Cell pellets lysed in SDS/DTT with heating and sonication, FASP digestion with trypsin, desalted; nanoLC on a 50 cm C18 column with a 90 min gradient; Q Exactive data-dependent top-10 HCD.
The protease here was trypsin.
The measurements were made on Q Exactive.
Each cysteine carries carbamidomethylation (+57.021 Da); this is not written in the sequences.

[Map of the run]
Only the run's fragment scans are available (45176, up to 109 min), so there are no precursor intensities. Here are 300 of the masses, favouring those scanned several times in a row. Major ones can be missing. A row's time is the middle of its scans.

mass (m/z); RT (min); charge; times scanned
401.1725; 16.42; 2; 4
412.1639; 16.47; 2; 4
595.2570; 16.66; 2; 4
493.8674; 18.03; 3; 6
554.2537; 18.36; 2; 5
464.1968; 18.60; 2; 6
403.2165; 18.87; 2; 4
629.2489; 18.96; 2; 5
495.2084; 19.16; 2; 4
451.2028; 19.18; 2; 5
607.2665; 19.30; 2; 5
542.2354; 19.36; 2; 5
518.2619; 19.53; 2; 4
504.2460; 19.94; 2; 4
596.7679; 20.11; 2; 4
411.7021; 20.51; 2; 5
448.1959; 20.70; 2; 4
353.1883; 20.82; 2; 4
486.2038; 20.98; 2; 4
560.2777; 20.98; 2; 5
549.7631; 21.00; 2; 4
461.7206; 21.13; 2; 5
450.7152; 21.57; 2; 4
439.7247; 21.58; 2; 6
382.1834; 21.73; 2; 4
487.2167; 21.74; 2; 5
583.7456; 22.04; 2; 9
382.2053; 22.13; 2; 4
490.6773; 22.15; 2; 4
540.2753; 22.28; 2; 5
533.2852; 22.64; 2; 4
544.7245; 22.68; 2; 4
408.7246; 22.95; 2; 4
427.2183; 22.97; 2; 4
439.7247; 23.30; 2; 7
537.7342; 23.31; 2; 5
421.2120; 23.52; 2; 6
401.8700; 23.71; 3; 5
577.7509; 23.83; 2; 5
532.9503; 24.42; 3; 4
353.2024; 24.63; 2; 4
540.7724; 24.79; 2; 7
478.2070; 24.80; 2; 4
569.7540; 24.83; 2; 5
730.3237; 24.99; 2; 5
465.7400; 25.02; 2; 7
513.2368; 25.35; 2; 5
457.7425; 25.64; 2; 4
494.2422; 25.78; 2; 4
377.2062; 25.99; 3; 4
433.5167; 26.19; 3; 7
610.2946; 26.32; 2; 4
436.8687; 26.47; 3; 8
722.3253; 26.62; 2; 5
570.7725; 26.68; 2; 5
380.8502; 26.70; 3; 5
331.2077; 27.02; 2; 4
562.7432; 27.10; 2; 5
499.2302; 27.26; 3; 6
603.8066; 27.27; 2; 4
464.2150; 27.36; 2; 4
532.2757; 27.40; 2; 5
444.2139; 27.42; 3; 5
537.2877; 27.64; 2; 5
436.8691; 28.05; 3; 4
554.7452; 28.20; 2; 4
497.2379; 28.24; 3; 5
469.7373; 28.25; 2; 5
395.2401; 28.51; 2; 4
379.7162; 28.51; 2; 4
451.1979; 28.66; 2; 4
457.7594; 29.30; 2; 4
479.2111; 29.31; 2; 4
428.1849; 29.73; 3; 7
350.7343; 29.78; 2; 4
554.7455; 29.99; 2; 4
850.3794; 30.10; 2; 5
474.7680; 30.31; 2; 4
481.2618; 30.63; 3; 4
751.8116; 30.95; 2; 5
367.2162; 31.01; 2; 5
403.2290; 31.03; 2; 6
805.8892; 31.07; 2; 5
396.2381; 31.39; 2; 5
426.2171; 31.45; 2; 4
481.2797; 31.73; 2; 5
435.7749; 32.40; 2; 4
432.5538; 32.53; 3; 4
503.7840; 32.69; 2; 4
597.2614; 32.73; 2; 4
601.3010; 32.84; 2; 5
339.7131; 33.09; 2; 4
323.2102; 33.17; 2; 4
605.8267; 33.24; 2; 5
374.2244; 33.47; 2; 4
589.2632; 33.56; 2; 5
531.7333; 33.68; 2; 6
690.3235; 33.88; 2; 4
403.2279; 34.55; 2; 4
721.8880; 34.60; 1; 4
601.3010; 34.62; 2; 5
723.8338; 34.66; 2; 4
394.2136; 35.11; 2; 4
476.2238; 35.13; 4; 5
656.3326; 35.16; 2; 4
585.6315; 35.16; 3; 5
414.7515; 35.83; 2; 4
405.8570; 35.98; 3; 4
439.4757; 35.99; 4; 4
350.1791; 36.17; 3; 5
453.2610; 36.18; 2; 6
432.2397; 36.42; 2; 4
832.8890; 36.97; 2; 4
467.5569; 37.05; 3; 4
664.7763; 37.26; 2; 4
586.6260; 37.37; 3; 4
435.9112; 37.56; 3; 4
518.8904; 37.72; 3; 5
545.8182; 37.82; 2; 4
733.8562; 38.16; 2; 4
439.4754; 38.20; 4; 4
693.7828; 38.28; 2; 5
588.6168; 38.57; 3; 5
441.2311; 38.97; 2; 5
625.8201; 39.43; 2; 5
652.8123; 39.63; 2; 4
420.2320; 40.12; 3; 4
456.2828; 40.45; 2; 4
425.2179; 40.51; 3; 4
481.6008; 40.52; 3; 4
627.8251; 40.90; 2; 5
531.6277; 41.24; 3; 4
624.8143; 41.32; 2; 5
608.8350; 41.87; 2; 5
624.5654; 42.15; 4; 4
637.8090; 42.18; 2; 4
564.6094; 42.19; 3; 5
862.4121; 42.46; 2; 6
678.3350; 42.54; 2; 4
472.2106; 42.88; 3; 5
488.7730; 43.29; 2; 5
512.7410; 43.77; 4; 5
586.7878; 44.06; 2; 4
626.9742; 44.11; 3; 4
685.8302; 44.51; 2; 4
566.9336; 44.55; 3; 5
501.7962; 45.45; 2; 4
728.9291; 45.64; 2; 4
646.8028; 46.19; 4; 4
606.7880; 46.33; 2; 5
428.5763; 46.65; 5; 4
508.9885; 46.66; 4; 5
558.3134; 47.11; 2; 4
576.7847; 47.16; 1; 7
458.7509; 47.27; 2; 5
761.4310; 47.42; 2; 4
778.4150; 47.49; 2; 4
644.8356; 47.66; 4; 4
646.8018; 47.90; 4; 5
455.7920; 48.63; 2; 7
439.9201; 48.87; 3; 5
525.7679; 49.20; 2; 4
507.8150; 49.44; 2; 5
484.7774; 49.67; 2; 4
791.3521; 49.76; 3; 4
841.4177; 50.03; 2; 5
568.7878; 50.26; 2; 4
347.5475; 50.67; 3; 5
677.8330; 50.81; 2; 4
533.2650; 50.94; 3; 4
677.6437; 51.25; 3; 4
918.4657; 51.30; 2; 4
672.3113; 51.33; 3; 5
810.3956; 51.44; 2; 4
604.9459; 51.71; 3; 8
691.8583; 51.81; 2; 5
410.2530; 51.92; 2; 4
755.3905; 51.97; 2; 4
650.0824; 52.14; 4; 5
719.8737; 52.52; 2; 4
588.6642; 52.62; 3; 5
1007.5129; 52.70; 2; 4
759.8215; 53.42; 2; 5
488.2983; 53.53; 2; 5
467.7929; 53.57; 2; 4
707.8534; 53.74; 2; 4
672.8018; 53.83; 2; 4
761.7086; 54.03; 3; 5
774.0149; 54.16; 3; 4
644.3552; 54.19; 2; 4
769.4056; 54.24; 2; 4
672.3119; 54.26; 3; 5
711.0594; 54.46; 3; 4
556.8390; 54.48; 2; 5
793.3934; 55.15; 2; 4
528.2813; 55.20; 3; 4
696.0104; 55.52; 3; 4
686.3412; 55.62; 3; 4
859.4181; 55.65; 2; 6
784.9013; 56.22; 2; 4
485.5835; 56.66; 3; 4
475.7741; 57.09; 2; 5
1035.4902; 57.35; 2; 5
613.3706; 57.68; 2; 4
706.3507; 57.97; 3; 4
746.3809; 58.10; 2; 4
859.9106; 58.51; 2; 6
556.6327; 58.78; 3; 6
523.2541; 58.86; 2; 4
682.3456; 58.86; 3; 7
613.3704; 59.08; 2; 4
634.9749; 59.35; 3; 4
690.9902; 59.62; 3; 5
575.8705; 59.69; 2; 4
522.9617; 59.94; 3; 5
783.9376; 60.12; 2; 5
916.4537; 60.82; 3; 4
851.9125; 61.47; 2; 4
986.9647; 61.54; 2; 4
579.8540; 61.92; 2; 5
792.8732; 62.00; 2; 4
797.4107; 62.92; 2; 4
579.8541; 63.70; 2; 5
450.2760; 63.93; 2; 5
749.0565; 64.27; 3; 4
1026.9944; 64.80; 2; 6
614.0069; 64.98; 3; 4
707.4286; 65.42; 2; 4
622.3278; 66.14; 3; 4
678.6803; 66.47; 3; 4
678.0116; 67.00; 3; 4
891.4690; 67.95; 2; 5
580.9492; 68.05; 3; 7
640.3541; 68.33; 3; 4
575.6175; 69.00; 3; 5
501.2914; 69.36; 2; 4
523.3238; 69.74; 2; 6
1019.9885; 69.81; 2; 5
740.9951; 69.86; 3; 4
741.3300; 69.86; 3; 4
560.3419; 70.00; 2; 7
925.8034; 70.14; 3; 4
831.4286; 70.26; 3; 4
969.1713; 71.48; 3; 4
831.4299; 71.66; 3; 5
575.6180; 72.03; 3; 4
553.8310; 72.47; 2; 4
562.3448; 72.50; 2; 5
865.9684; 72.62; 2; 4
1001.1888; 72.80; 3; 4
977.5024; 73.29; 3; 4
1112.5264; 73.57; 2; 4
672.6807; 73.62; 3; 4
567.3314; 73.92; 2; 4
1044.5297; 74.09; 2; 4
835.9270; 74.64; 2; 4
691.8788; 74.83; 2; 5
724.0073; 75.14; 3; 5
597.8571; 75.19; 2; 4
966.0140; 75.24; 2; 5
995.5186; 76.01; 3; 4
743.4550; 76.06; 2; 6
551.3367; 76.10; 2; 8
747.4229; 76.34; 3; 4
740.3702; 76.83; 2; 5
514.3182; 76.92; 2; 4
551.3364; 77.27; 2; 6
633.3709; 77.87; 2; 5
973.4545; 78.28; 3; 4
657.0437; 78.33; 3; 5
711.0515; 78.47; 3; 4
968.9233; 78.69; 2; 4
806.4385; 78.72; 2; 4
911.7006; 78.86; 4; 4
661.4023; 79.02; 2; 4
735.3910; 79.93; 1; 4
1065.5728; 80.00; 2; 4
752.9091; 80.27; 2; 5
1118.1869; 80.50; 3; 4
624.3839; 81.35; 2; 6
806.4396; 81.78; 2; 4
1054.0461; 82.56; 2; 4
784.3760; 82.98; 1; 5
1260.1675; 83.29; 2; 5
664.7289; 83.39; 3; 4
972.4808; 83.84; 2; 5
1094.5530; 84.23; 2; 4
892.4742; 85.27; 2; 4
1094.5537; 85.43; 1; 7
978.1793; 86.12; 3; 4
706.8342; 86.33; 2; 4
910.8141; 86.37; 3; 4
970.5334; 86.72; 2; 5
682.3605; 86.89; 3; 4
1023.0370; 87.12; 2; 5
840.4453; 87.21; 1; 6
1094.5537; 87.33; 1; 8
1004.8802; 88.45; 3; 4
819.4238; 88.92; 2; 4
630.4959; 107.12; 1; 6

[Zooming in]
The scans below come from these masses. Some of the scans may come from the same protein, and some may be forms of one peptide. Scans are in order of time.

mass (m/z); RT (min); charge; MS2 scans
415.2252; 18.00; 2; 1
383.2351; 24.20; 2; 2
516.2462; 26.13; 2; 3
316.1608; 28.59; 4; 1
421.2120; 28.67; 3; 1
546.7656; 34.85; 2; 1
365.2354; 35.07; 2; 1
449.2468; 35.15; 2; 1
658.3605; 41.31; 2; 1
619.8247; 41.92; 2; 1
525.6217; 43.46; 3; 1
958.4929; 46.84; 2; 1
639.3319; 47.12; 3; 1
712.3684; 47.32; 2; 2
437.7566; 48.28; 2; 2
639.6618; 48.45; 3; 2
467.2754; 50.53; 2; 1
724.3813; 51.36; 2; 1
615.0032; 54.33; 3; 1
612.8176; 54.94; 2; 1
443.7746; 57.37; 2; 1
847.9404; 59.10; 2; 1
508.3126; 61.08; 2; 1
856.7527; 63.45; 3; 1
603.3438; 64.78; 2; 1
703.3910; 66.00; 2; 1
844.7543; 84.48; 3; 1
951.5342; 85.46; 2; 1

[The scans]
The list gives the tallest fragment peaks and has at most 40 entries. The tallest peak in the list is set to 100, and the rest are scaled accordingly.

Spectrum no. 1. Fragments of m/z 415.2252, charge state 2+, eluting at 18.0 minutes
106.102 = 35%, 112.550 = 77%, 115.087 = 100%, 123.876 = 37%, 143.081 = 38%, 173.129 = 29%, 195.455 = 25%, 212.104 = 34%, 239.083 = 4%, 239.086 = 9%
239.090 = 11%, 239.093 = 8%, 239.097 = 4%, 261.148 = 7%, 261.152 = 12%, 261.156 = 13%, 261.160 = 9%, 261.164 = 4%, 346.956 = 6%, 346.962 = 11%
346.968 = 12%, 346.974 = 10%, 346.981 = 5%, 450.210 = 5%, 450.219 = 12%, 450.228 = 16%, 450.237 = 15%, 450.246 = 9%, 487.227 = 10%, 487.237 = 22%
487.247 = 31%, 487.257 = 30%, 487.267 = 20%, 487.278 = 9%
Labelled peaks: 115.09 [a(2)] | 143.08 [b(2)] | 212.10 [b(3)-H2O] | 261.16 [y(2)] | 487.25 [y(4)]
Possible peptides: {"AASLPENK": "very likely"}

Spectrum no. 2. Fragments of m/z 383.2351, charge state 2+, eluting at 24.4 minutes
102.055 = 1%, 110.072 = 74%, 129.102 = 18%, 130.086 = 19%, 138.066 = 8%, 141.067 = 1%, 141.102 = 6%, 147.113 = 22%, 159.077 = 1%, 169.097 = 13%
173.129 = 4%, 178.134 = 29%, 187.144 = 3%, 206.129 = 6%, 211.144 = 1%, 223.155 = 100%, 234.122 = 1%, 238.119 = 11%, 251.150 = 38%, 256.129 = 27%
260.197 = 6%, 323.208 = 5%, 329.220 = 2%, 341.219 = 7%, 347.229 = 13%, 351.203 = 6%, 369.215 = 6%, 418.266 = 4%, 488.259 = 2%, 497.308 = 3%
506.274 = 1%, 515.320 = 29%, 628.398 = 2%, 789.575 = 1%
Labelled peaks: 110.07 [immonium H] | 129.10 [y(1)-H2O] | 130.09 [y(1)-NH3] | 141.07 [internal AS-H2O] | 141.10 [internal PA-CO] | 147.11 [y(1)] | 159.08 [internal AS] | 169.10 [internal PA] | 211.14 [internal IP] | 223.16 [a(2)] | 238.12 [internal PAS-H2O] | 251.15 [b(2)] | 256.13 [internal PAS] | 260.20 [y(2)] | 329.22 [y(3)-H2O] | 347.23 [y(3)] | 369.22 [internal IPAS] | 418.27 [y(4)] | 488.26 [b(5)-H2O] | 497.31 [y(5)-H2O] | 506.27 [b(5)] | 515.32 [y(5)] | 628.40 [y(6)]
Possible peptides: {"HIPASLK": "near certain"}

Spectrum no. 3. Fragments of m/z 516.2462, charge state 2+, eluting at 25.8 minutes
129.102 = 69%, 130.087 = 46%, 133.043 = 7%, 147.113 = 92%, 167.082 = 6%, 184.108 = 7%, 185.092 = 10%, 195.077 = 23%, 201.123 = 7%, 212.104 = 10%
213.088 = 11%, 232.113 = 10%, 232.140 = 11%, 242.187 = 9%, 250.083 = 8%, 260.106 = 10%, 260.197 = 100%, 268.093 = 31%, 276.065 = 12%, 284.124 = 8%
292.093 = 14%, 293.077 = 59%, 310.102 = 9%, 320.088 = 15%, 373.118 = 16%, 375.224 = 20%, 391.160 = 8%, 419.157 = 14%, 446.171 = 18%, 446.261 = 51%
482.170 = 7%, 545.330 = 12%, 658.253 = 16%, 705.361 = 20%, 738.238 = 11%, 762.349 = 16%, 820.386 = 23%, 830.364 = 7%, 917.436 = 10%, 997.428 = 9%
Labelled peaks: 129.10 [y(1)-H2O] | 130.09 [y(1)-NH3] | 133.04 [immonium C(cam)] | 147.11 [y(1)] | 184.11 [a(2)] | 185.09 [internal PD-CO] | 195.08 [b(2)-NH3] | 212.10 [b(2)] | 213.09 [internal PD] | 232.11 [internal CV-CO] | 242.19 [y(2)-H2O] | 260.11 [internal CV] | 260.20 [y(2)] | 276.07 [internal DC] | 310.10 [b(3)-NH3] | 373.12 [internal PDC] | 375.22 [y(3)] | 446.17 [internal DCVA] | 446.26 [y(4)] | 545.33 [y(5)] | 658.25 [internal PDCVAD] | 705.36 [y(6)] | 820.39 [y(7)] | 917.44 [y(8)]
Possible peptides: {"NPDCVADIK": "near certain"}

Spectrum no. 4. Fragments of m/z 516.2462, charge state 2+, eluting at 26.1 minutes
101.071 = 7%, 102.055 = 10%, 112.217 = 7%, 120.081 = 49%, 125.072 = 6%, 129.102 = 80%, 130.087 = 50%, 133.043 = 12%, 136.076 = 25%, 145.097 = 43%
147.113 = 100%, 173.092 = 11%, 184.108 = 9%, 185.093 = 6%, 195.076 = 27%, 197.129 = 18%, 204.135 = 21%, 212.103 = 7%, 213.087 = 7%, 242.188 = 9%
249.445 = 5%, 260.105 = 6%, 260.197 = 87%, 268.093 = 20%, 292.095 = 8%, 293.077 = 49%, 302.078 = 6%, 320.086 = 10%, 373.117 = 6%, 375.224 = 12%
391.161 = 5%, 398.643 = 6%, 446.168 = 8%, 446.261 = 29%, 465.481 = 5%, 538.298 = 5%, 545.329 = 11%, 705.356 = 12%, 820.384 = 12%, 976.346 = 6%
The same precursor as scan 3 and at about the same time. Shared peaks include scan 3's b(2), y(1), y(2), y(3), y(4), y(5), y(6) and y(7).
Labelled peaks: 129.10 [y(1)-H2O] | 130.09 [y(1)-NH3] | 133.04 [immonium C(cam)] | 147.11 [y(1)] | 184.11 [a(2)] | 185.09 [internal PD-CO] | 195.08 [b(2)-NH3] | 212.10 [b(2)] | 213.09 [internal PD] | 242.19 [y(2)-H2O] | 260.11 [internal CV] | 260.20 [y(2)] | 373.12 [internal PDC] | 375.22 [y(3)] | 446.17 [internal DCVA] | 446.26 [y(4)] | 545.33 [y(5)] | 705.36 [y(6)] | 820.38 [y(7)]
Possible peptides: {"NPDCVADIK": "near certain"}

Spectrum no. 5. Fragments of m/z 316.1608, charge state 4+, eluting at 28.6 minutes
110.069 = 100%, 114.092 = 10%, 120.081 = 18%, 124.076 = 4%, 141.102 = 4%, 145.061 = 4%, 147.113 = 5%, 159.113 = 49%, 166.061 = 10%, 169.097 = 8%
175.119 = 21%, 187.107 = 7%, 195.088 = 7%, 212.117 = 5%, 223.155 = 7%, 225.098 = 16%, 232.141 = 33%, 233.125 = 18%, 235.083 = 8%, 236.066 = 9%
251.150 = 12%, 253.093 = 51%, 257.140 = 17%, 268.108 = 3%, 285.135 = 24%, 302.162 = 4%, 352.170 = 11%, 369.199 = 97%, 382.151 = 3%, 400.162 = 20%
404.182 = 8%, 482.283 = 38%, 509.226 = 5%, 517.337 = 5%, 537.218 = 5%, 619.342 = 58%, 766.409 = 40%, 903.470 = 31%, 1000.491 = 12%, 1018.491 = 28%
Labelled peaks: 120.08 [immonium F] | 145.06 [b(2)] | 159.11 [internal SV-CO] | 169.10 [internal SV-H2O] | 175.12 [y(1)] | 187.11 [internal SV] | 195.09 [internal HG] | 223.16 [internal HL-CO] | 225.10 [internal DH-CO] | 232.14 [y(2)] | 251.15 [internal HL] | 253.09 [internal DH] | 257.14 [internal HF-CO] | 285.14 [internal HF] | 352.17 [y(3)-NH3] | 369.20 [y(3)] | 400.16 [internal DHF] | 482.28 [y(4)] | 537.22 [internal DHFH] | 619.34 [y(5)] | 766.41 [y(6)] | 903.47 [y(7)] | 1000.49 [y(8)-H2O] | 1018.49 [y(8)]
Possible peptides: {"GSVDHFHLHGR": "near certain"}

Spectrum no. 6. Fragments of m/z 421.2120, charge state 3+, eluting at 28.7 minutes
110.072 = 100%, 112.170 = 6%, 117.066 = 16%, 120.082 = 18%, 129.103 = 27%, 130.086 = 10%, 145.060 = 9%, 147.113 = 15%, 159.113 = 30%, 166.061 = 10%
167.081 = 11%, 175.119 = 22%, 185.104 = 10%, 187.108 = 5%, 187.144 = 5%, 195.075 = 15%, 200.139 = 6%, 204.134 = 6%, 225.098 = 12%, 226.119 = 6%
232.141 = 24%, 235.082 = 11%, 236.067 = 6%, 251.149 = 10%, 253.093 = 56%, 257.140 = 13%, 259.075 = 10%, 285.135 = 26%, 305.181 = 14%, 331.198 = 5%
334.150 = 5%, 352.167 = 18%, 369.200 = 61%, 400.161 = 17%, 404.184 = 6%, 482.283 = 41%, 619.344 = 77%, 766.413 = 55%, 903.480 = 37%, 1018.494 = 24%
Same neutral mass as scan 5, at another charge and at about the same time. The peaks in common include that scan's y(1), y(2), y(3), y(4), y(5), y(6), y(7) and y(8).
Labelled peaks: 110.07 [immonium H] | 117.07 [a(2)] | 120.08 [immonium F] | 145.06 [b(2)] | 159.11 [internal SV-CO] | 175.12 [y(1)] | 185.10 [y(3)++] | 187.11 [internal SV] | 225.10 [internal DH-CO] | 226.12 [b(3)-H2O] | 232.14 [y(2)] | 251.15 [internal HL] | 253.09 [internal DH] | 257.14 [internal HF-CO] | 285.14 [internal HF] | 369.20 [y(3)] | 400.16 [internal DHF] | 482.28 [y(4)] | 619.34 [y(5)] | 766.41 [y(6)] | 903.48 [y(7)] | 1018.49 [y(8)]
Possible peptides: {"GSVDHFHLHGR": "near certain"}

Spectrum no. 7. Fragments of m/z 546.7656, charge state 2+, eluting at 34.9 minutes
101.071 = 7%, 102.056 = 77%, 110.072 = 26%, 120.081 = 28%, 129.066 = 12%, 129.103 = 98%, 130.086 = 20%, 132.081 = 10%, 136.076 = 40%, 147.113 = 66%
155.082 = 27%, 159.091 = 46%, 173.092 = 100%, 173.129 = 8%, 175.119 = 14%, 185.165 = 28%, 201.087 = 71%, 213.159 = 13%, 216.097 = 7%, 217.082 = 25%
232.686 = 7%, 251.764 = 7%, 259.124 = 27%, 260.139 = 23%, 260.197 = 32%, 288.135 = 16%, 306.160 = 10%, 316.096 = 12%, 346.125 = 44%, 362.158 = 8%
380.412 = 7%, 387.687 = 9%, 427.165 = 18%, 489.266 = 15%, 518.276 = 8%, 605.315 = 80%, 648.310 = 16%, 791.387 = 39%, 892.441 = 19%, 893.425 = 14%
Labelled peaks: 102.06 [immonium E] | 129.10 [y(1)-H2O] | 130.09 [y(1)-NH3] | 147.11 [y(1)] | 159.09 [immonium W] | 173.09 [a(2)] | 201.09 [b(2)] | 217.08 [internal SE] | 260.14 [internal TW-CO] | 260.20 [y(2)] | 288.14 [internal TW] | 346.13 [internal SEE] | 387.69 [y(6)-NH3++] | 605.32 [y(5)] | 791.39 [y(6)] | 892.44 [y(7)]
Possible peptides: {"AETWSEELK": "near certain"}

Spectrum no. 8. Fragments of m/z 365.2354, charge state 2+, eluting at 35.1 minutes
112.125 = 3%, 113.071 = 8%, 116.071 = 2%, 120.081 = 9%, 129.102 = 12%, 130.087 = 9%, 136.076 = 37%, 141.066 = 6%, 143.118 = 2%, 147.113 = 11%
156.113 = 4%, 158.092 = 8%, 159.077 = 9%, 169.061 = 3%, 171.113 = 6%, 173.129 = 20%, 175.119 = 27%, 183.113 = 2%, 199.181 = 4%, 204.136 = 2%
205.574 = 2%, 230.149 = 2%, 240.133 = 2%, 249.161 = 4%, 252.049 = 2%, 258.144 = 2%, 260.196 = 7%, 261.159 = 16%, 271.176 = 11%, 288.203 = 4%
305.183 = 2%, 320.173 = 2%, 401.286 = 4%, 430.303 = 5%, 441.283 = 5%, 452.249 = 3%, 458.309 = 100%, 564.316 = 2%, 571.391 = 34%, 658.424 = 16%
Labelled peaks: 141.07 [b(2)-H2O] | 143.12 [internal IG-CO] | 158.09 [y(1)-NH3] | 159.08 [b(2)] | 171.11 [internal IG] | 175.12 [y(1)] | 240.13 [internal SIG-H2O] | 258.14 [internal SIG] | 271.18 [y(2)-NH3] | 288.20 [y(2)] | 401.29 [y(3)] | 441.28 [y(4)-NH3] | 458.31 [y(4)] | 571.39 [y(5)] | 658.42 [y(6)]
Possible peptides: {"ASIGLLR": "toss-up", "ASLGILR": "toss-up"}

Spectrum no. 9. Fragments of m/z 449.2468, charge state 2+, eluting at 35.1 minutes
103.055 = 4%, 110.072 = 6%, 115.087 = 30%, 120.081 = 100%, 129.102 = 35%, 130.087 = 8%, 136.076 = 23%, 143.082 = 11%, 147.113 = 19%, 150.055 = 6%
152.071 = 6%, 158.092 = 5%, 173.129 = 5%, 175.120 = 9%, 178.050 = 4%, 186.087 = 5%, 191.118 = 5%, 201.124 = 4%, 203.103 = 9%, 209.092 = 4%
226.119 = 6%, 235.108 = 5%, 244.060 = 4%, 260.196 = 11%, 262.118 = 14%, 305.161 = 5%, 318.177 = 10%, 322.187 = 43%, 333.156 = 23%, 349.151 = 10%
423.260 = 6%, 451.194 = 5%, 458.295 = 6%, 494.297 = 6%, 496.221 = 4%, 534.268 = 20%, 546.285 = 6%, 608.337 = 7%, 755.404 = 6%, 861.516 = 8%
Labelled peaks: 115.09 [a(2)] | 120.08 [immonium F] | 129.10 [y(1)-H2O] | 130.09 [y(1)-NH3] | 136.08 [immonium Y] | 143.08 [b(2)] | 147.11 [y(1)] | 158.09 [internal NA-CO] | 186.09 [internal NA] | 235.11 [internal AY] | 260.20 [y(2)] | 262.12 [internal FN] | 333.16 [internal AFN] | 349.15 [internal NAY] | 423.26 [y(3)] | 494.30 [y(4)] | 496.22 [internal FNAY] | 608.34 [y(5)] | 755.40 [y(6)]
Possible peptides: {"AAFNAYIK": "near certain"}

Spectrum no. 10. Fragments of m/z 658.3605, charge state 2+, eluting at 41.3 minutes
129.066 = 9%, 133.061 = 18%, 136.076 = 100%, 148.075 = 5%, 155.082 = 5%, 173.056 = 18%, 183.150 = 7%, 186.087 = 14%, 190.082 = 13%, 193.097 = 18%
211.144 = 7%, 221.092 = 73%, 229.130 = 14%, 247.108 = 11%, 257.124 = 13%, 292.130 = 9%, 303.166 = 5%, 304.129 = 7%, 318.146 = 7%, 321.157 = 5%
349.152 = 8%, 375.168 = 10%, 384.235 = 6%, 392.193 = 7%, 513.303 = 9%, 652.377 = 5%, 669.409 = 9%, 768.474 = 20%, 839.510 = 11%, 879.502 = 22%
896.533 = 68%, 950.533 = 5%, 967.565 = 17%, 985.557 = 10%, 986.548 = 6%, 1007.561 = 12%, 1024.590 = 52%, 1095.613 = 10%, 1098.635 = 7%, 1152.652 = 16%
Labelled peaks: 129.07 [internal GA] | 133.06 [y(1)] | 136.08 [immonium Y] | 173.06 [y(2)-NH3] | 183.15 [internal PI-CO] | 186.09 [internal GAG] | 190.08 [y(2)] | 193.10 [a(2)] | 211.14 [internal PI] | 221.09 [b(2)] | 257.12 [internal GAGA] | 292.13 [b(3)] | 303.17 [y(3)] | 321.16 [a(4)] | 349.15 [b(4)] | 384.24 [internal GAVR] | 513.30 [y(5)] | 652.38 [y(6)-NH3] | 669.41 [y(6)] | 768.47 [y(7)] | 839.51 [y(8)] | 879.50 [y(9)-NH3] | 896.53 [y(9)] | 950.53 [y(10)-NH3] | 967.57 [y(10)] | 1007.56 [y(11)-NH3] | 1024.59 [y(11)] | 1152.65 [y(13)]
Possible peptides: {"YGAGAGAVRPIIGN": "near certain"}

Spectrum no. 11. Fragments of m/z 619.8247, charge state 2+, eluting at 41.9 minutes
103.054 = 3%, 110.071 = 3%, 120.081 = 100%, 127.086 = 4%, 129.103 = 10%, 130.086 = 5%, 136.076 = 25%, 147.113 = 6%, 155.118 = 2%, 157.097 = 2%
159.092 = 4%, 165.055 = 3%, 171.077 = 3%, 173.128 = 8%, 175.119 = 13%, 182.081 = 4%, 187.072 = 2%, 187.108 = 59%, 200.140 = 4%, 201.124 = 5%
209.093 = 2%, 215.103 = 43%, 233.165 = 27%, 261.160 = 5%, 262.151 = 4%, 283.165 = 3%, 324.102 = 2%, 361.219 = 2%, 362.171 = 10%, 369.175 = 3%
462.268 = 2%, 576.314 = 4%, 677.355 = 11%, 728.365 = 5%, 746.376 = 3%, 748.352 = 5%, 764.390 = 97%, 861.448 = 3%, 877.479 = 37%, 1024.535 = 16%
Labelled peaks: 120.08 [immonium F] | 173.13 [internal LS-CO] | 175.12 [y(1)] | 187.11 [a(2)] | 201.12 [internal LS] | 215.10 [b(2)] | 233.17 [internal FL-CO] | 261.16 [internal FL] | 262.15 [y(2)] | 361.22 [y(3)] | 362.17 [b(3)] | 462.27 [y(4)] | 576.31 [y(5)] | 677.36 [y(6)] | 746.38 [y(7)-H2O] | 764.39 [y(7)] | 877.48 [y(8)] | 1024.54 [y(9)]
Possible peptides: {"DVFLSTNTVSR": "near certain"}

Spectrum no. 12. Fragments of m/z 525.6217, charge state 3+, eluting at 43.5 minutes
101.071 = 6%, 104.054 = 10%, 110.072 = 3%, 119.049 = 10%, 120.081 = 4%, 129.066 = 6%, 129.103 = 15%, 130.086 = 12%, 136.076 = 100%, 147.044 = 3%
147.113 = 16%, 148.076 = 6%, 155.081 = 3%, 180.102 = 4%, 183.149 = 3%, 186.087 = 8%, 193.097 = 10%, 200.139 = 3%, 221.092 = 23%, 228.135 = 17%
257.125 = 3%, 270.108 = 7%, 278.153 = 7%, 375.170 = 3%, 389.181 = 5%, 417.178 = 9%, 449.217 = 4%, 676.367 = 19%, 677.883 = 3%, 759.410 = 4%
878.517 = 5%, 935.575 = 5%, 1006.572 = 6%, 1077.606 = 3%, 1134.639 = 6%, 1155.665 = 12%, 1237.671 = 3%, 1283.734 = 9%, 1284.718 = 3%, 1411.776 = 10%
Relative to scan 10, this peptide measures about 259.14 Da heavier. Shared peaks include scan 10's b(2). Moved by the same mass: that scan's y(2) to 449.22 (y(4) here), y(9) to 1155.67 (y(11) here), y(11) to 1283.73 (y(13) here), y(13) to 1411.78 (y(15) here).
Labelled peaks: 101.07 [internal GA-CO] | 104.05 [immonium M] | 129.07 [internal GA] | 129.10 [y(1)-H2O] | 130.09 [y(1)-NH3] | 136.08 [immonium Y] | 147.11 [y(1)] | 186.09 [internal GAG] | 193.10 [a(2)] | 221.09 [b(2)] | 228.14 [internal GAV] | 257.13 [internal GAGA] | 278.15 [y(2)] | 375.17 [y(3)-NH3] | 449.22 [y(4)] | 677.88 [y(14)++] | 1155.67 [y(11)] | 1283.73 [y(13)] | 1411.78 [y(15)]
Possible peptides: {"YGAGAGAVRPIIGNMK": "very likely"}

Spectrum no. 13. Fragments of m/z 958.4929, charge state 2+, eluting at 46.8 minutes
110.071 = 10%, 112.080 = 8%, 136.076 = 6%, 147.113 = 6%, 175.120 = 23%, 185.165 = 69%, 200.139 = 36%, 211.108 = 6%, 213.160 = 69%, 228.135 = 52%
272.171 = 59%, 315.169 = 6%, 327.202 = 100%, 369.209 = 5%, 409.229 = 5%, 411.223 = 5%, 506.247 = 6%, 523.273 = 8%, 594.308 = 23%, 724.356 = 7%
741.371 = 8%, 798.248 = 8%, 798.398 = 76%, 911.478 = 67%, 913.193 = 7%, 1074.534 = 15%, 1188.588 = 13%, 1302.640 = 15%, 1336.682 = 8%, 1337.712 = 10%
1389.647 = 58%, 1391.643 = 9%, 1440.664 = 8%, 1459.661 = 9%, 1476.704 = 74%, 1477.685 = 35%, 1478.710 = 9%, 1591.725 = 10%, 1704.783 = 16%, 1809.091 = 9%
Labelled peaks: 110.07 [immonium H] | 136.08 [immonium Y] | 175.12 [y(1)] | 185.17 [a(2)] | 200.14 [internal IN-CO] | 213.16 [b(2)] | 228.14 [internal IN] | 272.17 [y(2)] | 327.20 [b(3)] | 409.23 [y(3)] | 506.25 [y(4)-NH3] | 523.27 [y(4)] | 594.31 [y(5)] | 724.36 [y(6)-NH3] | 741.37 [y(6)] | 798.40 [y(7)] | 911.48 [y(8)] | 1074.53 [y(9)] | 1188.59 [y(10)] | 1302.64 [y(11)] | 1389.65 [y(12)] | 1459.66 [y(13)-NH3] | 1476.70 [y(13)]
Possible peptides: {"VINLSSNNYLGFANHPR": "near certain"}

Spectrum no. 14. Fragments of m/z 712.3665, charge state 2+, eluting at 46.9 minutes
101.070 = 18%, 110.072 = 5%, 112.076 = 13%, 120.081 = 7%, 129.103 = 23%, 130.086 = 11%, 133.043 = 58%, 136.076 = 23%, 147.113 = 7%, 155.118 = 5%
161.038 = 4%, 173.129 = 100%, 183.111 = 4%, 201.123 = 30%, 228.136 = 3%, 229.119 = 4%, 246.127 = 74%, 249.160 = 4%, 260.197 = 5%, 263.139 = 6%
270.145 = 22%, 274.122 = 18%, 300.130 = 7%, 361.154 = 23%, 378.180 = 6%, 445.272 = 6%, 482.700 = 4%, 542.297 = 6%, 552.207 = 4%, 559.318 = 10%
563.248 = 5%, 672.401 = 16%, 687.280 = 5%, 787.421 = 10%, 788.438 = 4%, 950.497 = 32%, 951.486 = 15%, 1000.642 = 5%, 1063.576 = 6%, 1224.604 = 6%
Labelled peaks: 101.07 [immonium Q] | 129.10 [y(1)-H2O] | 130.09 [y(1)-NH3] | 133.04 [immonium C(cam)] | 136.08 [immonium Y] | 147.11 [y(1)] | 173.13 [a(2)] | 183.11 [b(2)-H2O] | 201.12 [b(2)] | 228.14 [internal LN] | 229.12 [internal DL] | 246.13 [internal CI-CO] | 260.20 [y(2)] | 274.12 [internal CI] | 300.13 [internal NGQ] | 361.15 [b(3)] | 445.27 [y(4)] | 542.30 [y(5)-NH3] | 559.32 [y(5)] | 672.40 [y(6)] | 787.42 [y(7)] | 950.50 [y(8)] | 1063.58 [y(9)]
Possible peptides: {"TVCIYDLNGQLK": "near certain"}

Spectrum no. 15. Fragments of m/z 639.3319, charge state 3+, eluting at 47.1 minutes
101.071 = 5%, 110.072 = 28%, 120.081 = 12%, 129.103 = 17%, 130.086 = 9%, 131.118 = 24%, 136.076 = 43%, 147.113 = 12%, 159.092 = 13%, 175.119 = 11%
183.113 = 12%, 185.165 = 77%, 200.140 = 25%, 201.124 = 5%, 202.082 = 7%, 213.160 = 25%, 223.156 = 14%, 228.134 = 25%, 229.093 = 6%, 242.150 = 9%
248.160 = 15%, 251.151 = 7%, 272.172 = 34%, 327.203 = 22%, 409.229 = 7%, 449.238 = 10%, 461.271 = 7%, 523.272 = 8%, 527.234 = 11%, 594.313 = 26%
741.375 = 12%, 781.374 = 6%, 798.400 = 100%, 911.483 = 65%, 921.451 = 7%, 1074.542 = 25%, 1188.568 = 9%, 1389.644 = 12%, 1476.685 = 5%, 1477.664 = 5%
Same neutral mass as scan 13, in a different charge state and at about the same time. Shared peaks include scan 13's y(5), y(6), y(7), y(8), y(9), y(10), y(12) and y(13).
Labelled peaks: 110.07 [immonium H] | 120.08 [immonium F] | 136.08 [immonium Y] | 175.12 [y(1)] | 183.11 [internal LS-H2O] | 185.17 [a(2)] | 200.14 [internal IN-CO] | 201.12 [internal LS] | 202.08 [internal SN] | 213.16 [b(2)] | 228.13 [internal IN] | 229.09 [internal NN] | 272.17 [y(2)] | 327.20 [b(3)] | 409.23 [y(3)] | 523.27 [y(4)] | 594.31 [y(5)] | 741.38 [y(6)] | 781.37 [y(7)-NH3] | 798.40 [y(7)] | 911.48 [y(8)] | 1074.54 [y(9)] | 1188.57 [y(10)] | 1389.64 [y(12)] | 1476.69 [y(13)]
Possible peptides: {"VINLSSNNYLGFANHPR": "near certain"}

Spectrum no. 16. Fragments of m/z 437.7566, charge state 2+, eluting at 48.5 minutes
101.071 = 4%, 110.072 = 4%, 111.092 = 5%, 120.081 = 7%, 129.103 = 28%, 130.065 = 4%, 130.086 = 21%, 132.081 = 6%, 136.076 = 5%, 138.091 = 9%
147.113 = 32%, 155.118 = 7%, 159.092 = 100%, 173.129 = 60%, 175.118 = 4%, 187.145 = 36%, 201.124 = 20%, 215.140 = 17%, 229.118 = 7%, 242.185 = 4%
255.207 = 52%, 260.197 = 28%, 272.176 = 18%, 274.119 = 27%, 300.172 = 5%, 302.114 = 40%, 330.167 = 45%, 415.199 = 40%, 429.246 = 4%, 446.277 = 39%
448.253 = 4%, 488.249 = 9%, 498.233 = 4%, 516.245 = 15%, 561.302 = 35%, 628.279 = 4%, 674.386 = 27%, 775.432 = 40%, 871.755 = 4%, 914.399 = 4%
Labelled peaks: 129.10 [y(1)-H2O] | 130.09 [y(1)-NH3] | 147.11 [y(1)] | 159.09 [immonium W] | 173.13 [a(2)] | 187.15 [internal TI-CO] | 201.12 [b(2)] | 215.14 [internal TI] | 229.12 [internal ID] | 242.19 [y(2)-H2O] | 260.20 [y(2)] | 272.18 [internal WL-CO] | 274.12 [internal DW-CO] | 300.17 [internal WL] | 302.11 [internal DW] | 330.17 [internal TID] | 415.20 [internal IDW] | 429.25 [precursor-NH3++] | 446.28 [y(3)] | 516.25 [internal TIDW] | 561.30 [y(4)] | 674.39 [y(5)] | 775.43 [y(6)]
Possible peptides: {"VTIDWLK": "near certain"}

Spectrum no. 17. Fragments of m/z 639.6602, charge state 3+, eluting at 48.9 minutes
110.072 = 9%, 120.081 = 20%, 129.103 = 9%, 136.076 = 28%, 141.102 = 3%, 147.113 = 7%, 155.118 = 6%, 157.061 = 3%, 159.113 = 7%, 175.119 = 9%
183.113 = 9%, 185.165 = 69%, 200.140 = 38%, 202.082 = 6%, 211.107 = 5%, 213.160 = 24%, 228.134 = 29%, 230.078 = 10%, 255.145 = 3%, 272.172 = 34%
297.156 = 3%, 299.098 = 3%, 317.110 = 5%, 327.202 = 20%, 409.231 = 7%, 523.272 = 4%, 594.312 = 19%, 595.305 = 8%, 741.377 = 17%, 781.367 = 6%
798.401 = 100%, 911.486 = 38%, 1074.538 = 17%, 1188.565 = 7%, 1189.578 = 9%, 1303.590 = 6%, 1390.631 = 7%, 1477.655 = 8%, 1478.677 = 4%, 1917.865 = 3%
Compared with scan 15, this peptide measures about 0.98 Da heavier. The peaks in common include that scan's y(2), y(3), y(4), y(5), y(6), y(7), y(8) and y(9). Shifted by that mass: scan 15's y(10) to 1189.58.
Labelled peaks: 110.07 [immonium H] | 120.08 [immonium F] | 136.08 [immonium Y] | 175.12 [y(1)] | 185.17 [a(2)] | 200.14 [internal IN-CO] | 202.08 [internal SN] | 213.16 [b(2)] | 228.13 [internal IN] | 230.08 [internal NN[Deamidated]] | 255.15 [y(2)-NH3] | 272.17 [y(2)] | 299.10 [internal SNN[Deamidated]-H2O] | 317.11 [internal SNN[Deamidated]] | 327.20 [b(3)] | 409.23 [y(3)] | 523.27 [y(4)] | 594.31 [y(5)] | 741.38 [y(6)] | 781.37 [y(7)-NH3] | 798.40 [y(7)] | 911.49 [y(8)] | 1074.54 [y(9)] | 1189.58 [y(10)]
Possible peptides: {"VINLSSNN[Deamidated]YLGFANHPR": "very likely", "VINLSSN[Deamidated]NYLGFANHPR": "long shot"}

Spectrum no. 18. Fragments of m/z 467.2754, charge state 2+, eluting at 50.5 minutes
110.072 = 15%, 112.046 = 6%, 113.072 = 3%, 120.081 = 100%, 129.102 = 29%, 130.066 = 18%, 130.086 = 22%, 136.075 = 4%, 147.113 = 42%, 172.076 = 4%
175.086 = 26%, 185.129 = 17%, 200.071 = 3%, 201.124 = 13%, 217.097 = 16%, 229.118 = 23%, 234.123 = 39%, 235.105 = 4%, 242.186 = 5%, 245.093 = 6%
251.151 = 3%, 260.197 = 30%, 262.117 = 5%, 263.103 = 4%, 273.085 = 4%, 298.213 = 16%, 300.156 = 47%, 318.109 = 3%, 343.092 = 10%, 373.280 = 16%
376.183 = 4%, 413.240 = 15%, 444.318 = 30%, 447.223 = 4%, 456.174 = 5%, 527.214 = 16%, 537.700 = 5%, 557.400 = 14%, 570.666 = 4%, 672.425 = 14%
Labelled peaks: 120.08 [immonium F] | 129.10 [y(1)-H2O] | 130.09 [y(1)-NH3] | 147.11 [y(1)] | 185.13 [internal IA] | 201.12 [internal DI-CO] | 229.12 [internal DI] | 234.12 [a(2)] | 235.11 [internal FD-CO] | 242.19 [y(2)-H2O] | 245.09 [b(2)-NH3] | 260.20 [y(2)] | 262.12 [b(2)] | 263.10 [internal FD] | 298.21 [internal IAL] | 300.16 [internal DIA] | 373.28 [y(3)] | 376.18 [internal FDI] | 413.24 [internal DIAL] | 444.32 [y(4)] | 447.22 [internal FDIA] | 557.40 [y(5)] | 672.43 [y(6)]
Possible peptides: {"NFDIALIK": "near certain"}

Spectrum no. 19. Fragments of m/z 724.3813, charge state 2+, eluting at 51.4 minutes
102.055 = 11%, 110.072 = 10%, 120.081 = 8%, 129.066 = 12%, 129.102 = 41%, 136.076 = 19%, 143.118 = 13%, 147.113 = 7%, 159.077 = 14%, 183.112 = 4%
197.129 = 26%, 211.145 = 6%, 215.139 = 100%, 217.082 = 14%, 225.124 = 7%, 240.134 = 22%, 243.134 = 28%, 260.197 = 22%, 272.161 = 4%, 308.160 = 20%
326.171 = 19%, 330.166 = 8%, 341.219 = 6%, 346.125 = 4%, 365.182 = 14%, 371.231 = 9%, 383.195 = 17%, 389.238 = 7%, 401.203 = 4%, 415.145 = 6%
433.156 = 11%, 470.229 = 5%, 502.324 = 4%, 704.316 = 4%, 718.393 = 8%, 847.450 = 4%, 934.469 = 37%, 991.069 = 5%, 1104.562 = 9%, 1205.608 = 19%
Labelled peaks: 102.06 [a(1)] | 159.08 [internal TG] | 215.14 [a(2)] | 217.08 [internal SE] | 225.12 [b(2)-H2O] | 243.13 [b(2)] | 260.20 [y(2)] | 272.16 [internal ITG] | 326.17 [b(3)-H2O] | 330.17 [internal LSE] | 346.13 [internal ESE] | 371.23 [y(3)-H2O] | 383.20 [b(4)-H2O] | 389.24 [y(3)] | 401.20 [b(4)] | 433.16 [internal SESE] | 502.32 [y(4)] | 718.39 [y(6)] | 847.45 [y(7)] | 934.47 [y(8)] | 1104.56 [y(10)] | 1205.61 [y(11)]
Possible peptides: {"EITGLSESEIEKL": "near certain"}

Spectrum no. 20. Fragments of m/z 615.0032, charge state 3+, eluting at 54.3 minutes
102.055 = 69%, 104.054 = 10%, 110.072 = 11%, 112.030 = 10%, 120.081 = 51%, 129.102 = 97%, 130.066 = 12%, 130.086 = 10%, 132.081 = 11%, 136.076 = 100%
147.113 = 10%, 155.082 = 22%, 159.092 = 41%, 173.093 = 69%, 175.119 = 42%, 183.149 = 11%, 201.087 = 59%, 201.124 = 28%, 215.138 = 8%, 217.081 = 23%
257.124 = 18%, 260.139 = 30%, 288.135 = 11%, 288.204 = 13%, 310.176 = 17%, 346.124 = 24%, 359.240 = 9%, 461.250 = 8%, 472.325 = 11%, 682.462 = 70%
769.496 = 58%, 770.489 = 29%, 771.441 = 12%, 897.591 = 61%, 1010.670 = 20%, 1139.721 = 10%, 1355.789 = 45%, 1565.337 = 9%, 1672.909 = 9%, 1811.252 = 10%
Relative to scan 7, the neutral mass is about 750.47 Da heavier. Recurring here: scan 7's b(2). Moved by the same mass: that scan's y(1) to 897.59 (y(8) here), y(2) to 1010.67 (y(9) here), y(5) to 1355.79 (y(12) here).
Labelled peaks: 102.06 [immonium E] | 159.09 [immonium W] | 173.09 [a(2)] | 175.12 [y(1)] | 201.09 [b(2)] | 217.08 [internal SE] | 260.14 [internal TW-CO] | 288.14 [internal TW] | 288.20 [y(2)] | 346.12 [internal SEE] | 359.24 [y(3)] | 472.33 [y(4)] | 682.46 [y(6)] | 769.50 [y(7)] | 771.44 [y(13)++] | 897.59 [y(8)] | 1010.67 [y(9)] | 1139.72 [y(10)] | 1355.79 [y(12)]
Possible peptides: {"AETWSEELKSPLIAIR": "near certain"}

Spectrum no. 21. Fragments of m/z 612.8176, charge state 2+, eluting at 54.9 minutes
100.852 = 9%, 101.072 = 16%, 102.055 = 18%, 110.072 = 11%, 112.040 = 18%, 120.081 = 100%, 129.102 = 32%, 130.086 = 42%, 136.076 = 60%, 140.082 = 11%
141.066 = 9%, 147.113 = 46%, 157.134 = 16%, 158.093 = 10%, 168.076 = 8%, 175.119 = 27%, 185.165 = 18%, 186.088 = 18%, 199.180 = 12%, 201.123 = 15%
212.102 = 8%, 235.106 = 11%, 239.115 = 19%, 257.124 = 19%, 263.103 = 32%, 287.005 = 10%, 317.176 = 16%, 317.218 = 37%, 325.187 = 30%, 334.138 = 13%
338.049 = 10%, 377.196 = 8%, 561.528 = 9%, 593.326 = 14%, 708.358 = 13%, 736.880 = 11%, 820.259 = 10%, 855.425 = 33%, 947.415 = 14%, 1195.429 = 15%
Labelled peaks: 101.07 [a(1)] | 102.06 [immonium E] | 120.08 [immonium F] | 129.10 [y(1)-H2O] | 130.09 [y(1)-NH3] | 147.11 [y(1)] | 158.09 [a(2)] | 168.08 [b(2)-H2O] | 186.09 [b(2)] | 235.11 [internal FD-CO] | 239.12 [b(3)-H2O] | 257.12 [b(3)] | 263.10 [internal FD] | 317.22 [y(3)] | 334.14 [internal FEG] | 593.33 [y(5)] | 708.36 [y(6)] | 855.43 [y(7)]
Possible peptides: {"QGAIFDFEGIK": "near certain"}

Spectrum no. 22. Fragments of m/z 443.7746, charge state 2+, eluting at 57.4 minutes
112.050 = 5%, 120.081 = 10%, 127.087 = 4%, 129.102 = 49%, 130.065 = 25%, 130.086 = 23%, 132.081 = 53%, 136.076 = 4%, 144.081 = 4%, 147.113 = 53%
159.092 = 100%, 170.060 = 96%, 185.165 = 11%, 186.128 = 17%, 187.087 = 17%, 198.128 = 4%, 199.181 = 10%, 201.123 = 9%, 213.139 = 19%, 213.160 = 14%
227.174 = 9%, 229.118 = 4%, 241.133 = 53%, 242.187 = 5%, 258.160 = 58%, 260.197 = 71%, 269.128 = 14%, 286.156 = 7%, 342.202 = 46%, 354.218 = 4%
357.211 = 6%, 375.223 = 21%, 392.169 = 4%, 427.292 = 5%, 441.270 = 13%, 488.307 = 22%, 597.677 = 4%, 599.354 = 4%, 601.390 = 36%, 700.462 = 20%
Labelled peaks: 129.10 [y(1)-H2O] | 130.09 [y(1)-NH3] | 147.11 [y(1)] | 159.09 [immonium W] | 185.17 [internal VL-CO] | 199.18 [internal LL-CO] | 201.12 [internal LD-CO] | 213.16 [internal VL] | 227.17 [internal LL] | 229.12 [internal LD] | 242.19 [y(2)-H2O] | 258.16 [a(2)] | 260.20 [y(2)] | 286.16 [b(2)] | 342.20 [internal LLD] | 357.21 [y(3)-H2O] | 375.22 [y(3)] | 441.27 [internal VLLD] | 488.31 [y(4)] | 601.39 [y(5)] | 700.46 [y(6)]
Possible peptides: {"WVLLDLK": "near certain"}

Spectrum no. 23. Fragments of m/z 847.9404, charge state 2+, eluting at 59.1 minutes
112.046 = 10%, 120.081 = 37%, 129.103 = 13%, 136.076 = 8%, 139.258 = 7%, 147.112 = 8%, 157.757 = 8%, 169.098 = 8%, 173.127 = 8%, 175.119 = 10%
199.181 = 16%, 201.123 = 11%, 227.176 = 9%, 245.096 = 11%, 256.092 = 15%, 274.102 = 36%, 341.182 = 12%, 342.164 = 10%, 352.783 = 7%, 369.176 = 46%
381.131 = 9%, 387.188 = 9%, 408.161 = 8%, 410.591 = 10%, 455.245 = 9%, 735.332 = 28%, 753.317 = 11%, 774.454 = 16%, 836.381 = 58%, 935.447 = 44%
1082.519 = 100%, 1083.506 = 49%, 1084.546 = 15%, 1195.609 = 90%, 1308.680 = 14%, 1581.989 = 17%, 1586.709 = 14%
Labelled peaks: 120.08 [immonium F] | 173.13 [internal SL-CO] | 175.12 [y(1)] | 199.18 [internal LL-CO] | 201.12 [internal SL] | 227.18 [internal LL] | 256.09 [b(3)-H2O] | 274.10 [b(3)] | 369.18 [b(4)-H2O] | 387.19 [b(4)] | 735.33 [y(8)] | 836.38 [y(9)] | 935.45 [y(10)] | 1082.52 [y(11)] | 1195.61 [y(12)] | 1308.68 [y(13)]
Possible peptides: {"EGSLLLFVTGNGTSGSR": "near certain"}

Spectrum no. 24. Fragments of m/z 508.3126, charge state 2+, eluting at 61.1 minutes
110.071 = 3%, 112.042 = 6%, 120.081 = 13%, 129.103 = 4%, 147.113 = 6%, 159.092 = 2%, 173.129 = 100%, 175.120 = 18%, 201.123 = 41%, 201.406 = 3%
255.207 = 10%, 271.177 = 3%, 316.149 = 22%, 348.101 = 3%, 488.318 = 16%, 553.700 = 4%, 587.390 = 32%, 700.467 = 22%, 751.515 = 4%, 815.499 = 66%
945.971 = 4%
Labelled peaks: 173.13 [a(2)] | 175.12 [y(1)] | 201.12 [b(2)] | 271.18 [y(2)-NH3] | 316.15 [b(3)] | 488.32 [y(4)] | 587.39 [y(5)] | 700.47 [y(6)] | 815.50 [y(7)]
Possible peptides: {"SIDIVSLLR": "near certain"}

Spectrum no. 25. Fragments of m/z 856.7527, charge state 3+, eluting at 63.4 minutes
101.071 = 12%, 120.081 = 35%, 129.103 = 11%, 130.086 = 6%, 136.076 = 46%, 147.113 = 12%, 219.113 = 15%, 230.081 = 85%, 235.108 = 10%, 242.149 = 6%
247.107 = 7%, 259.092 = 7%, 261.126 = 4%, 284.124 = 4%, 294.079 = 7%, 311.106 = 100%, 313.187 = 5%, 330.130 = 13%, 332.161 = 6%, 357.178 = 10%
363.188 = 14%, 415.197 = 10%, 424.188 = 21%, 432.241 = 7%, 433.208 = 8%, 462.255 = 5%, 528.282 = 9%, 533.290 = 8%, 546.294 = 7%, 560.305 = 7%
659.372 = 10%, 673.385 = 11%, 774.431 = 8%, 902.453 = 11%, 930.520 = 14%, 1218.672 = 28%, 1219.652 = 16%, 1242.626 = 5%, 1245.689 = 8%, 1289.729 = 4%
Labelled peaks: 101.07 [immonium Q] | 120.08 [immonium F] | 129.10 [y(1)-H2O] | 130.09 [y(1)-NH3] | 147.11 [y(1)] | 259.09 [b(2)] | 330.13 [b(3)] | 363.19 [y(3)] | 462.26 [y(4)] | 533.29 [y(5)] | 774.43 [y(7)] | 930.52 [y(9)]
Possible peptides: {"EEAVLAFQSGFNCNAGVIQAVTDK": "very likely"}

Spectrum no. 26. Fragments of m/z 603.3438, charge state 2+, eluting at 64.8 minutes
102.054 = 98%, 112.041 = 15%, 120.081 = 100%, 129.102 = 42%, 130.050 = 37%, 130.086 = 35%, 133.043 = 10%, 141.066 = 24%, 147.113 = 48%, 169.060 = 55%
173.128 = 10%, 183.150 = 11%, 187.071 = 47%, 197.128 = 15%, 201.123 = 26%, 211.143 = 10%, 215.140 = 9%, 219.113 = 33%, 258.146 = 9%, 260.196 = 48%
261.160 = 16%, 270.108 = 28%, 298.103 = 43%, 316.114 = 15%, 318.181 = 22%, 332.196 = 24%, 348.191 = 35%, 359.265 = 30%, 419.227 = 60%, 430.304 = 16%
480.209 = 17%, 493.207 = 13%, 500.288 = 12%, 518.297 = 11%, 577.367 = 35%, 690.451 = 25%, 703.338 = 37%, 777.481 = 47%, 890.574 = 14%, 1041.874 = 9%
Labelled peaks: 102.05 [a(1)] | 120.08 [immonium F] | 129.10 [y(1)-H2O] | 130.09 [y(1)-NH3] | 147.11 [y(1)] | 169.06 [b(2)-H2O] | 173.13 [internal LS-CO] | 187.07 [b(2)] | 201.12 [internal LS] | 219.11 [internal FA] | 260.20 [y(2)] | 261.16 [internal LF] | 298.10 [b(3)-H2O] | 316.11 [b(3)] | 318.18 [internal FAV] | 332.20 [internal LFA] | 348.19 [internal SLF] | 359.27 [y(3)] | 419.23 [internal SLFA] | 430.30 [y(4)] | 577.37 [y(5)] | 690.45 [y(6)] | 777.48 [y(7)] | 890.57 [y(8)]
Possible peptides: {"EGELSLFAVLK": "near certain"}

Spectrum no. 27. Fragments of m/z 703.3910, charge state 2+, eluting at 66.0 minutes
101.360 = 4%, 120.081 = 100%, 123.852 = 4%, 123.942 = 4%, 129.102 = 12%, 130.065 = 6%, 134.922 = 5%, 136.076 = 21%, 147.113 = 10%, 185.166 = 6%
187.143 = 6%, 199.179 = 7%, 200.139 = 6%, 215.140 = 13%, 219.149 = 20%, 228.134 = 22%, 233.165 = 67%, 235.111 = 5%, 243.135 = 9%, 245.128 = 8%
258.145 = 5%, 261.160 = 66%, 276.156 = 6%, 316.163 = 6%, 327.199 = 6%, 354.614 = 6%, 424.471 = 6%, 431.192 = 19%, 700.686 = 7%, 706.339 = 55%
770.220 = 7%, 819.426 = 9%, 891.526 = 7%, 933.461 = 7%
Labelled peaks: 120.08 [immonium F] | 129.10 [y(1)-H2O] | 147.11 [y(1)] | 200.14 [internal IN-CO] | 228.13 [internal IN] | 233.17 [a(2)] | 245.13 [internal PF] | 258.15 [y(2)-H2O] | 261.16 [b(2)] | 276.16 [y(2)] | 316.16 [internal PFA] | 431.19 [internal PFAD] | 706.34 [y(6)] | 819.43 [y(7)] | 933.46 [y(8)]
Possible peptides: {"IFVINLPFADEK": "near certain"}

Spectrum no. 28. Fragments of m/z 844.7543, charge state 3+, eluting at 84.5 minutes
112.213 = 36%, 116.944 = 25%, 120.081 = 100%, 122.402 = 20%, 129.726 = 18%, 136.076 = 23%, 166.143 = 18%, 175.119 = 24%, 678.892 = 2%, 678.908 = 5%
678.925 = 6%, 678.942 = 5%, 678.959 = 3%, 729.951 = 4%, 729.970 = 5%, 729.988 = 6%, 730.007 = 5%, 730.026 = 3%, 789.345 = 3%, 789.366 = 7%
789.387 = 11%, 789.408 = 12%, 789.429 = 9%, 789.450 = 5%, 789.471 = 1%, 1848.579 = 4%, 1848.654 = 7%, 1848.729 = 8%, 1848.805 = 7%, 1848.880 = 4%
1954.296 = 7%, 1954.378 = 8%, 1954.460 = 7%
Labelled peaks: nothing assigned
Possible peptides: no confident match

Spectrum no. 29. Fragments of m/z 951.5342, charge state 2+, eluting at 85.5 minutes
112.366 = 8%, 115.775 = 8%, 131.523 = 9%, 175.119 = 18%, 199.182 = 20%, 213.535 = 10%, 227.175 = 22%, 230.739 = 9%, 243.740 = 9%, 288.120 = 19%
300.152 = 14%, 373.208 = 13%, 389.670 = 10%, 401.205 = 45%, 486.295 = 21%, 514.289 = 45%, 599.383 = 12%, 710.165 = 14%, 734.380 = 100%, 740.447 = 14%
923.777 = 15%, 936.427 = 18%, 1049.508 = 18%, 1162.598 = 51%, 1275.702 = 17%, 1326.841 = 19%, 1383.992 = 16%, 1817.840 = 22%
Labelled peaks: 175.12 [y(1)] | 199.18 [a(2)] | 227.18 [b(2)] | 288.12 [internal TDA] | 300.15 [internal DAL] | 514.29 [b(5)] | 734.38 [y(6)] | 740.45 [b(7)] | 936.43 [y(8)] | 1049.51 [y(9)] | 1162.60 [y(10)] | 1275.70 [y(11)]
Possible peptides: {"LLTDALILLSDFPSLDR": "near certain"}

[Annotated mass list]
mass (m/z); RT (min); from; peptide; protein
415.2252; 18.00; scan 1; AASLPENK; Lipoprotein (S6A508)
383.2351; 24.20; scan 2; HIPASLK; Lipoprotein (S6A508)
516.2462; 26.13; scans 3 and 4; NPDCVADIK; Lipoprotein (S6A508)
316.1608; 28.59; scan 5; GSVDHFHLHGR; 8-amino-7-ketopelargonate synthase (A0AA87NRD8)
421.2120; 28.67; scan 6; GSVDHFHLHGR; 8-amino-7-ketopelargonate synthase (A0AA87NRD8)
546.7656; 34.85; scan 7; AETWSEELK; Oleoyl-ACP hydrolase (S6A491)
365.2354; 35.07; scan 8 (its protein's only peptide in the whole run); ASIGLLR (I or L uncertain); Arsenic transporter (A0A0B7GY92) (rests on one peptide)
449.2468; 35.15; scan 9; AAFNAYIK; TPM domain-containing protein (S6A7Q8)
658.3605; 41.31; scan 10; YGAGAGAVRPIIGN; 8-amino-7-ketopelargonate synthase (A0AA87NRD8)
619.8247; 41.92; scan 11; DVFLSTNTVSR; TPM domain-containing protein (S6A7Q8)
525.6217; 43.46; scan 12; YGAGAGAVRPIIGNMK; 8-amino-7-ketopelargonate synthase (A0AA87NRD8)
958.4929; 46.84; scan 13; VINLSSNNYLGFANHPR; 8-amino-7-ketopelargonate synthase (A0AA87NRD8)
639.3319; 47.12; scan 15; VINLSSNNYLGFANHPR; 8-amino-7-ketopelargonate synthase (A0AA87NRD8)
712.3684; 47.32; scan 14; TVCIYDLNGQLK; Oleoyl-ACP hydrolase (S6A491)
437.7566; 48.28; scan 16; VTIDWLK; 8-amino-7-ketopelargonate synthase (A0AA87NRD8)
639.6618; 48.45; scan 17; VINLSSNN[Deamidated]YLGFANHPR (site uncertain); 8-amino-7-ketopelargonate synthase (A0AA87NRD8)
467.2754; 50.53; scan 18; NFDIALIK; Transposase (S6A7W9)
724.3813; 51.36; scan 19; EITGLSESEIEKL; Transposase (S6A7W9)
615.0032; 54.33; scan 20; AETWSEELKSPLIAIR; Oleoyl-ACP hydrolase (S6A491)
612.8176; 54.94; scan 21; QGAIFDFEGIK; Voltage-gated chloride channel (S6A0L9)
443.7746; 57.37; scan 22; WVLLDLK; Oleoyl-ACP hydrolase (S6A491)
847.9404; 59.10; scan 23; EGSLLLFVTGNGTSGSR; TPM domain-containing protein (S6A7Q8)
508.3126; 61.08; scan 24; SIDIVSLLR; Voltage-gated chloride channel (S6A0L9)
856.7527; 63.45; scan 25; EEAVLAFQSGFNCNAGVIQAVTDK; 8-amino-7-ketopelargonate synthase (A0AA87NRD8)
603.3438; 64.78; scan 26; EGELSLFAVLK; Oleoyl-ACP hydrolase (S6A491)
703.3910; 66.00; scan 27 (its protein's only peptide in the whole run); IFVINLPFADEK; arsenite-transporting ATPase (S5ZU84) (rests on one peptide)
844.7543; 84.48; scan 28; not assigned; -
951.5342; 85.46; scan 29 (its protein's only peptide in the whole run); LLTDALILLSDFPSLDR; Uncharacterized protein (S5ZRZ1) (rests on one peptide)

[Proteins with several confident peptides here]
- Scans 1, 2, 3 and 4: 3 peptides of Lipoprotein (TPE_2514, S6A508, Treponema pedis). These scans cover residues 198-205, 666-674 and 685-691 of its 866 residues.
- Scans 5, 6, 10, 12, 13, 15, 16, 17 and 25: 6 peptides of 8-amino-7-ketopelargonate synthase (HMPREF9195_00876, A0AA87NRD8, Treponema medium). These scans cover residues 44-60, 72-87, 102-125, 223-233 and 257-263 of its 396 residues.
- Scans 7, 14, 20, 22 and 26: 5 peptides of Oleoyl-ACP hydrolase (TPE_1742, S6A491, Treponema pedis). These scans cover residues 17-27, 75-90, 108-114 and 222-233 of its 239 residues.
- Scans 9, 11 and 23: 3 peptides of TPM domain-containing protein (TPE_0011, S6A7Q8, Treponema pedis). These scans cover residues 92-108, 147-154 and 215-225 of its 257 residues.
- Scans 18 and 19: 2 peptides of Transposase (TPE_0318, S6A7W9, Treponema pedis). These scans cover residues 45-65 of its 65 residues.
- Scans 21 and 24: 2 peptides of Voltage-gated chloride channel (TPE_1774, S6A0L9, Treponema pedis). These scans cover residues 42-50 and 217-227 of its 525 residues.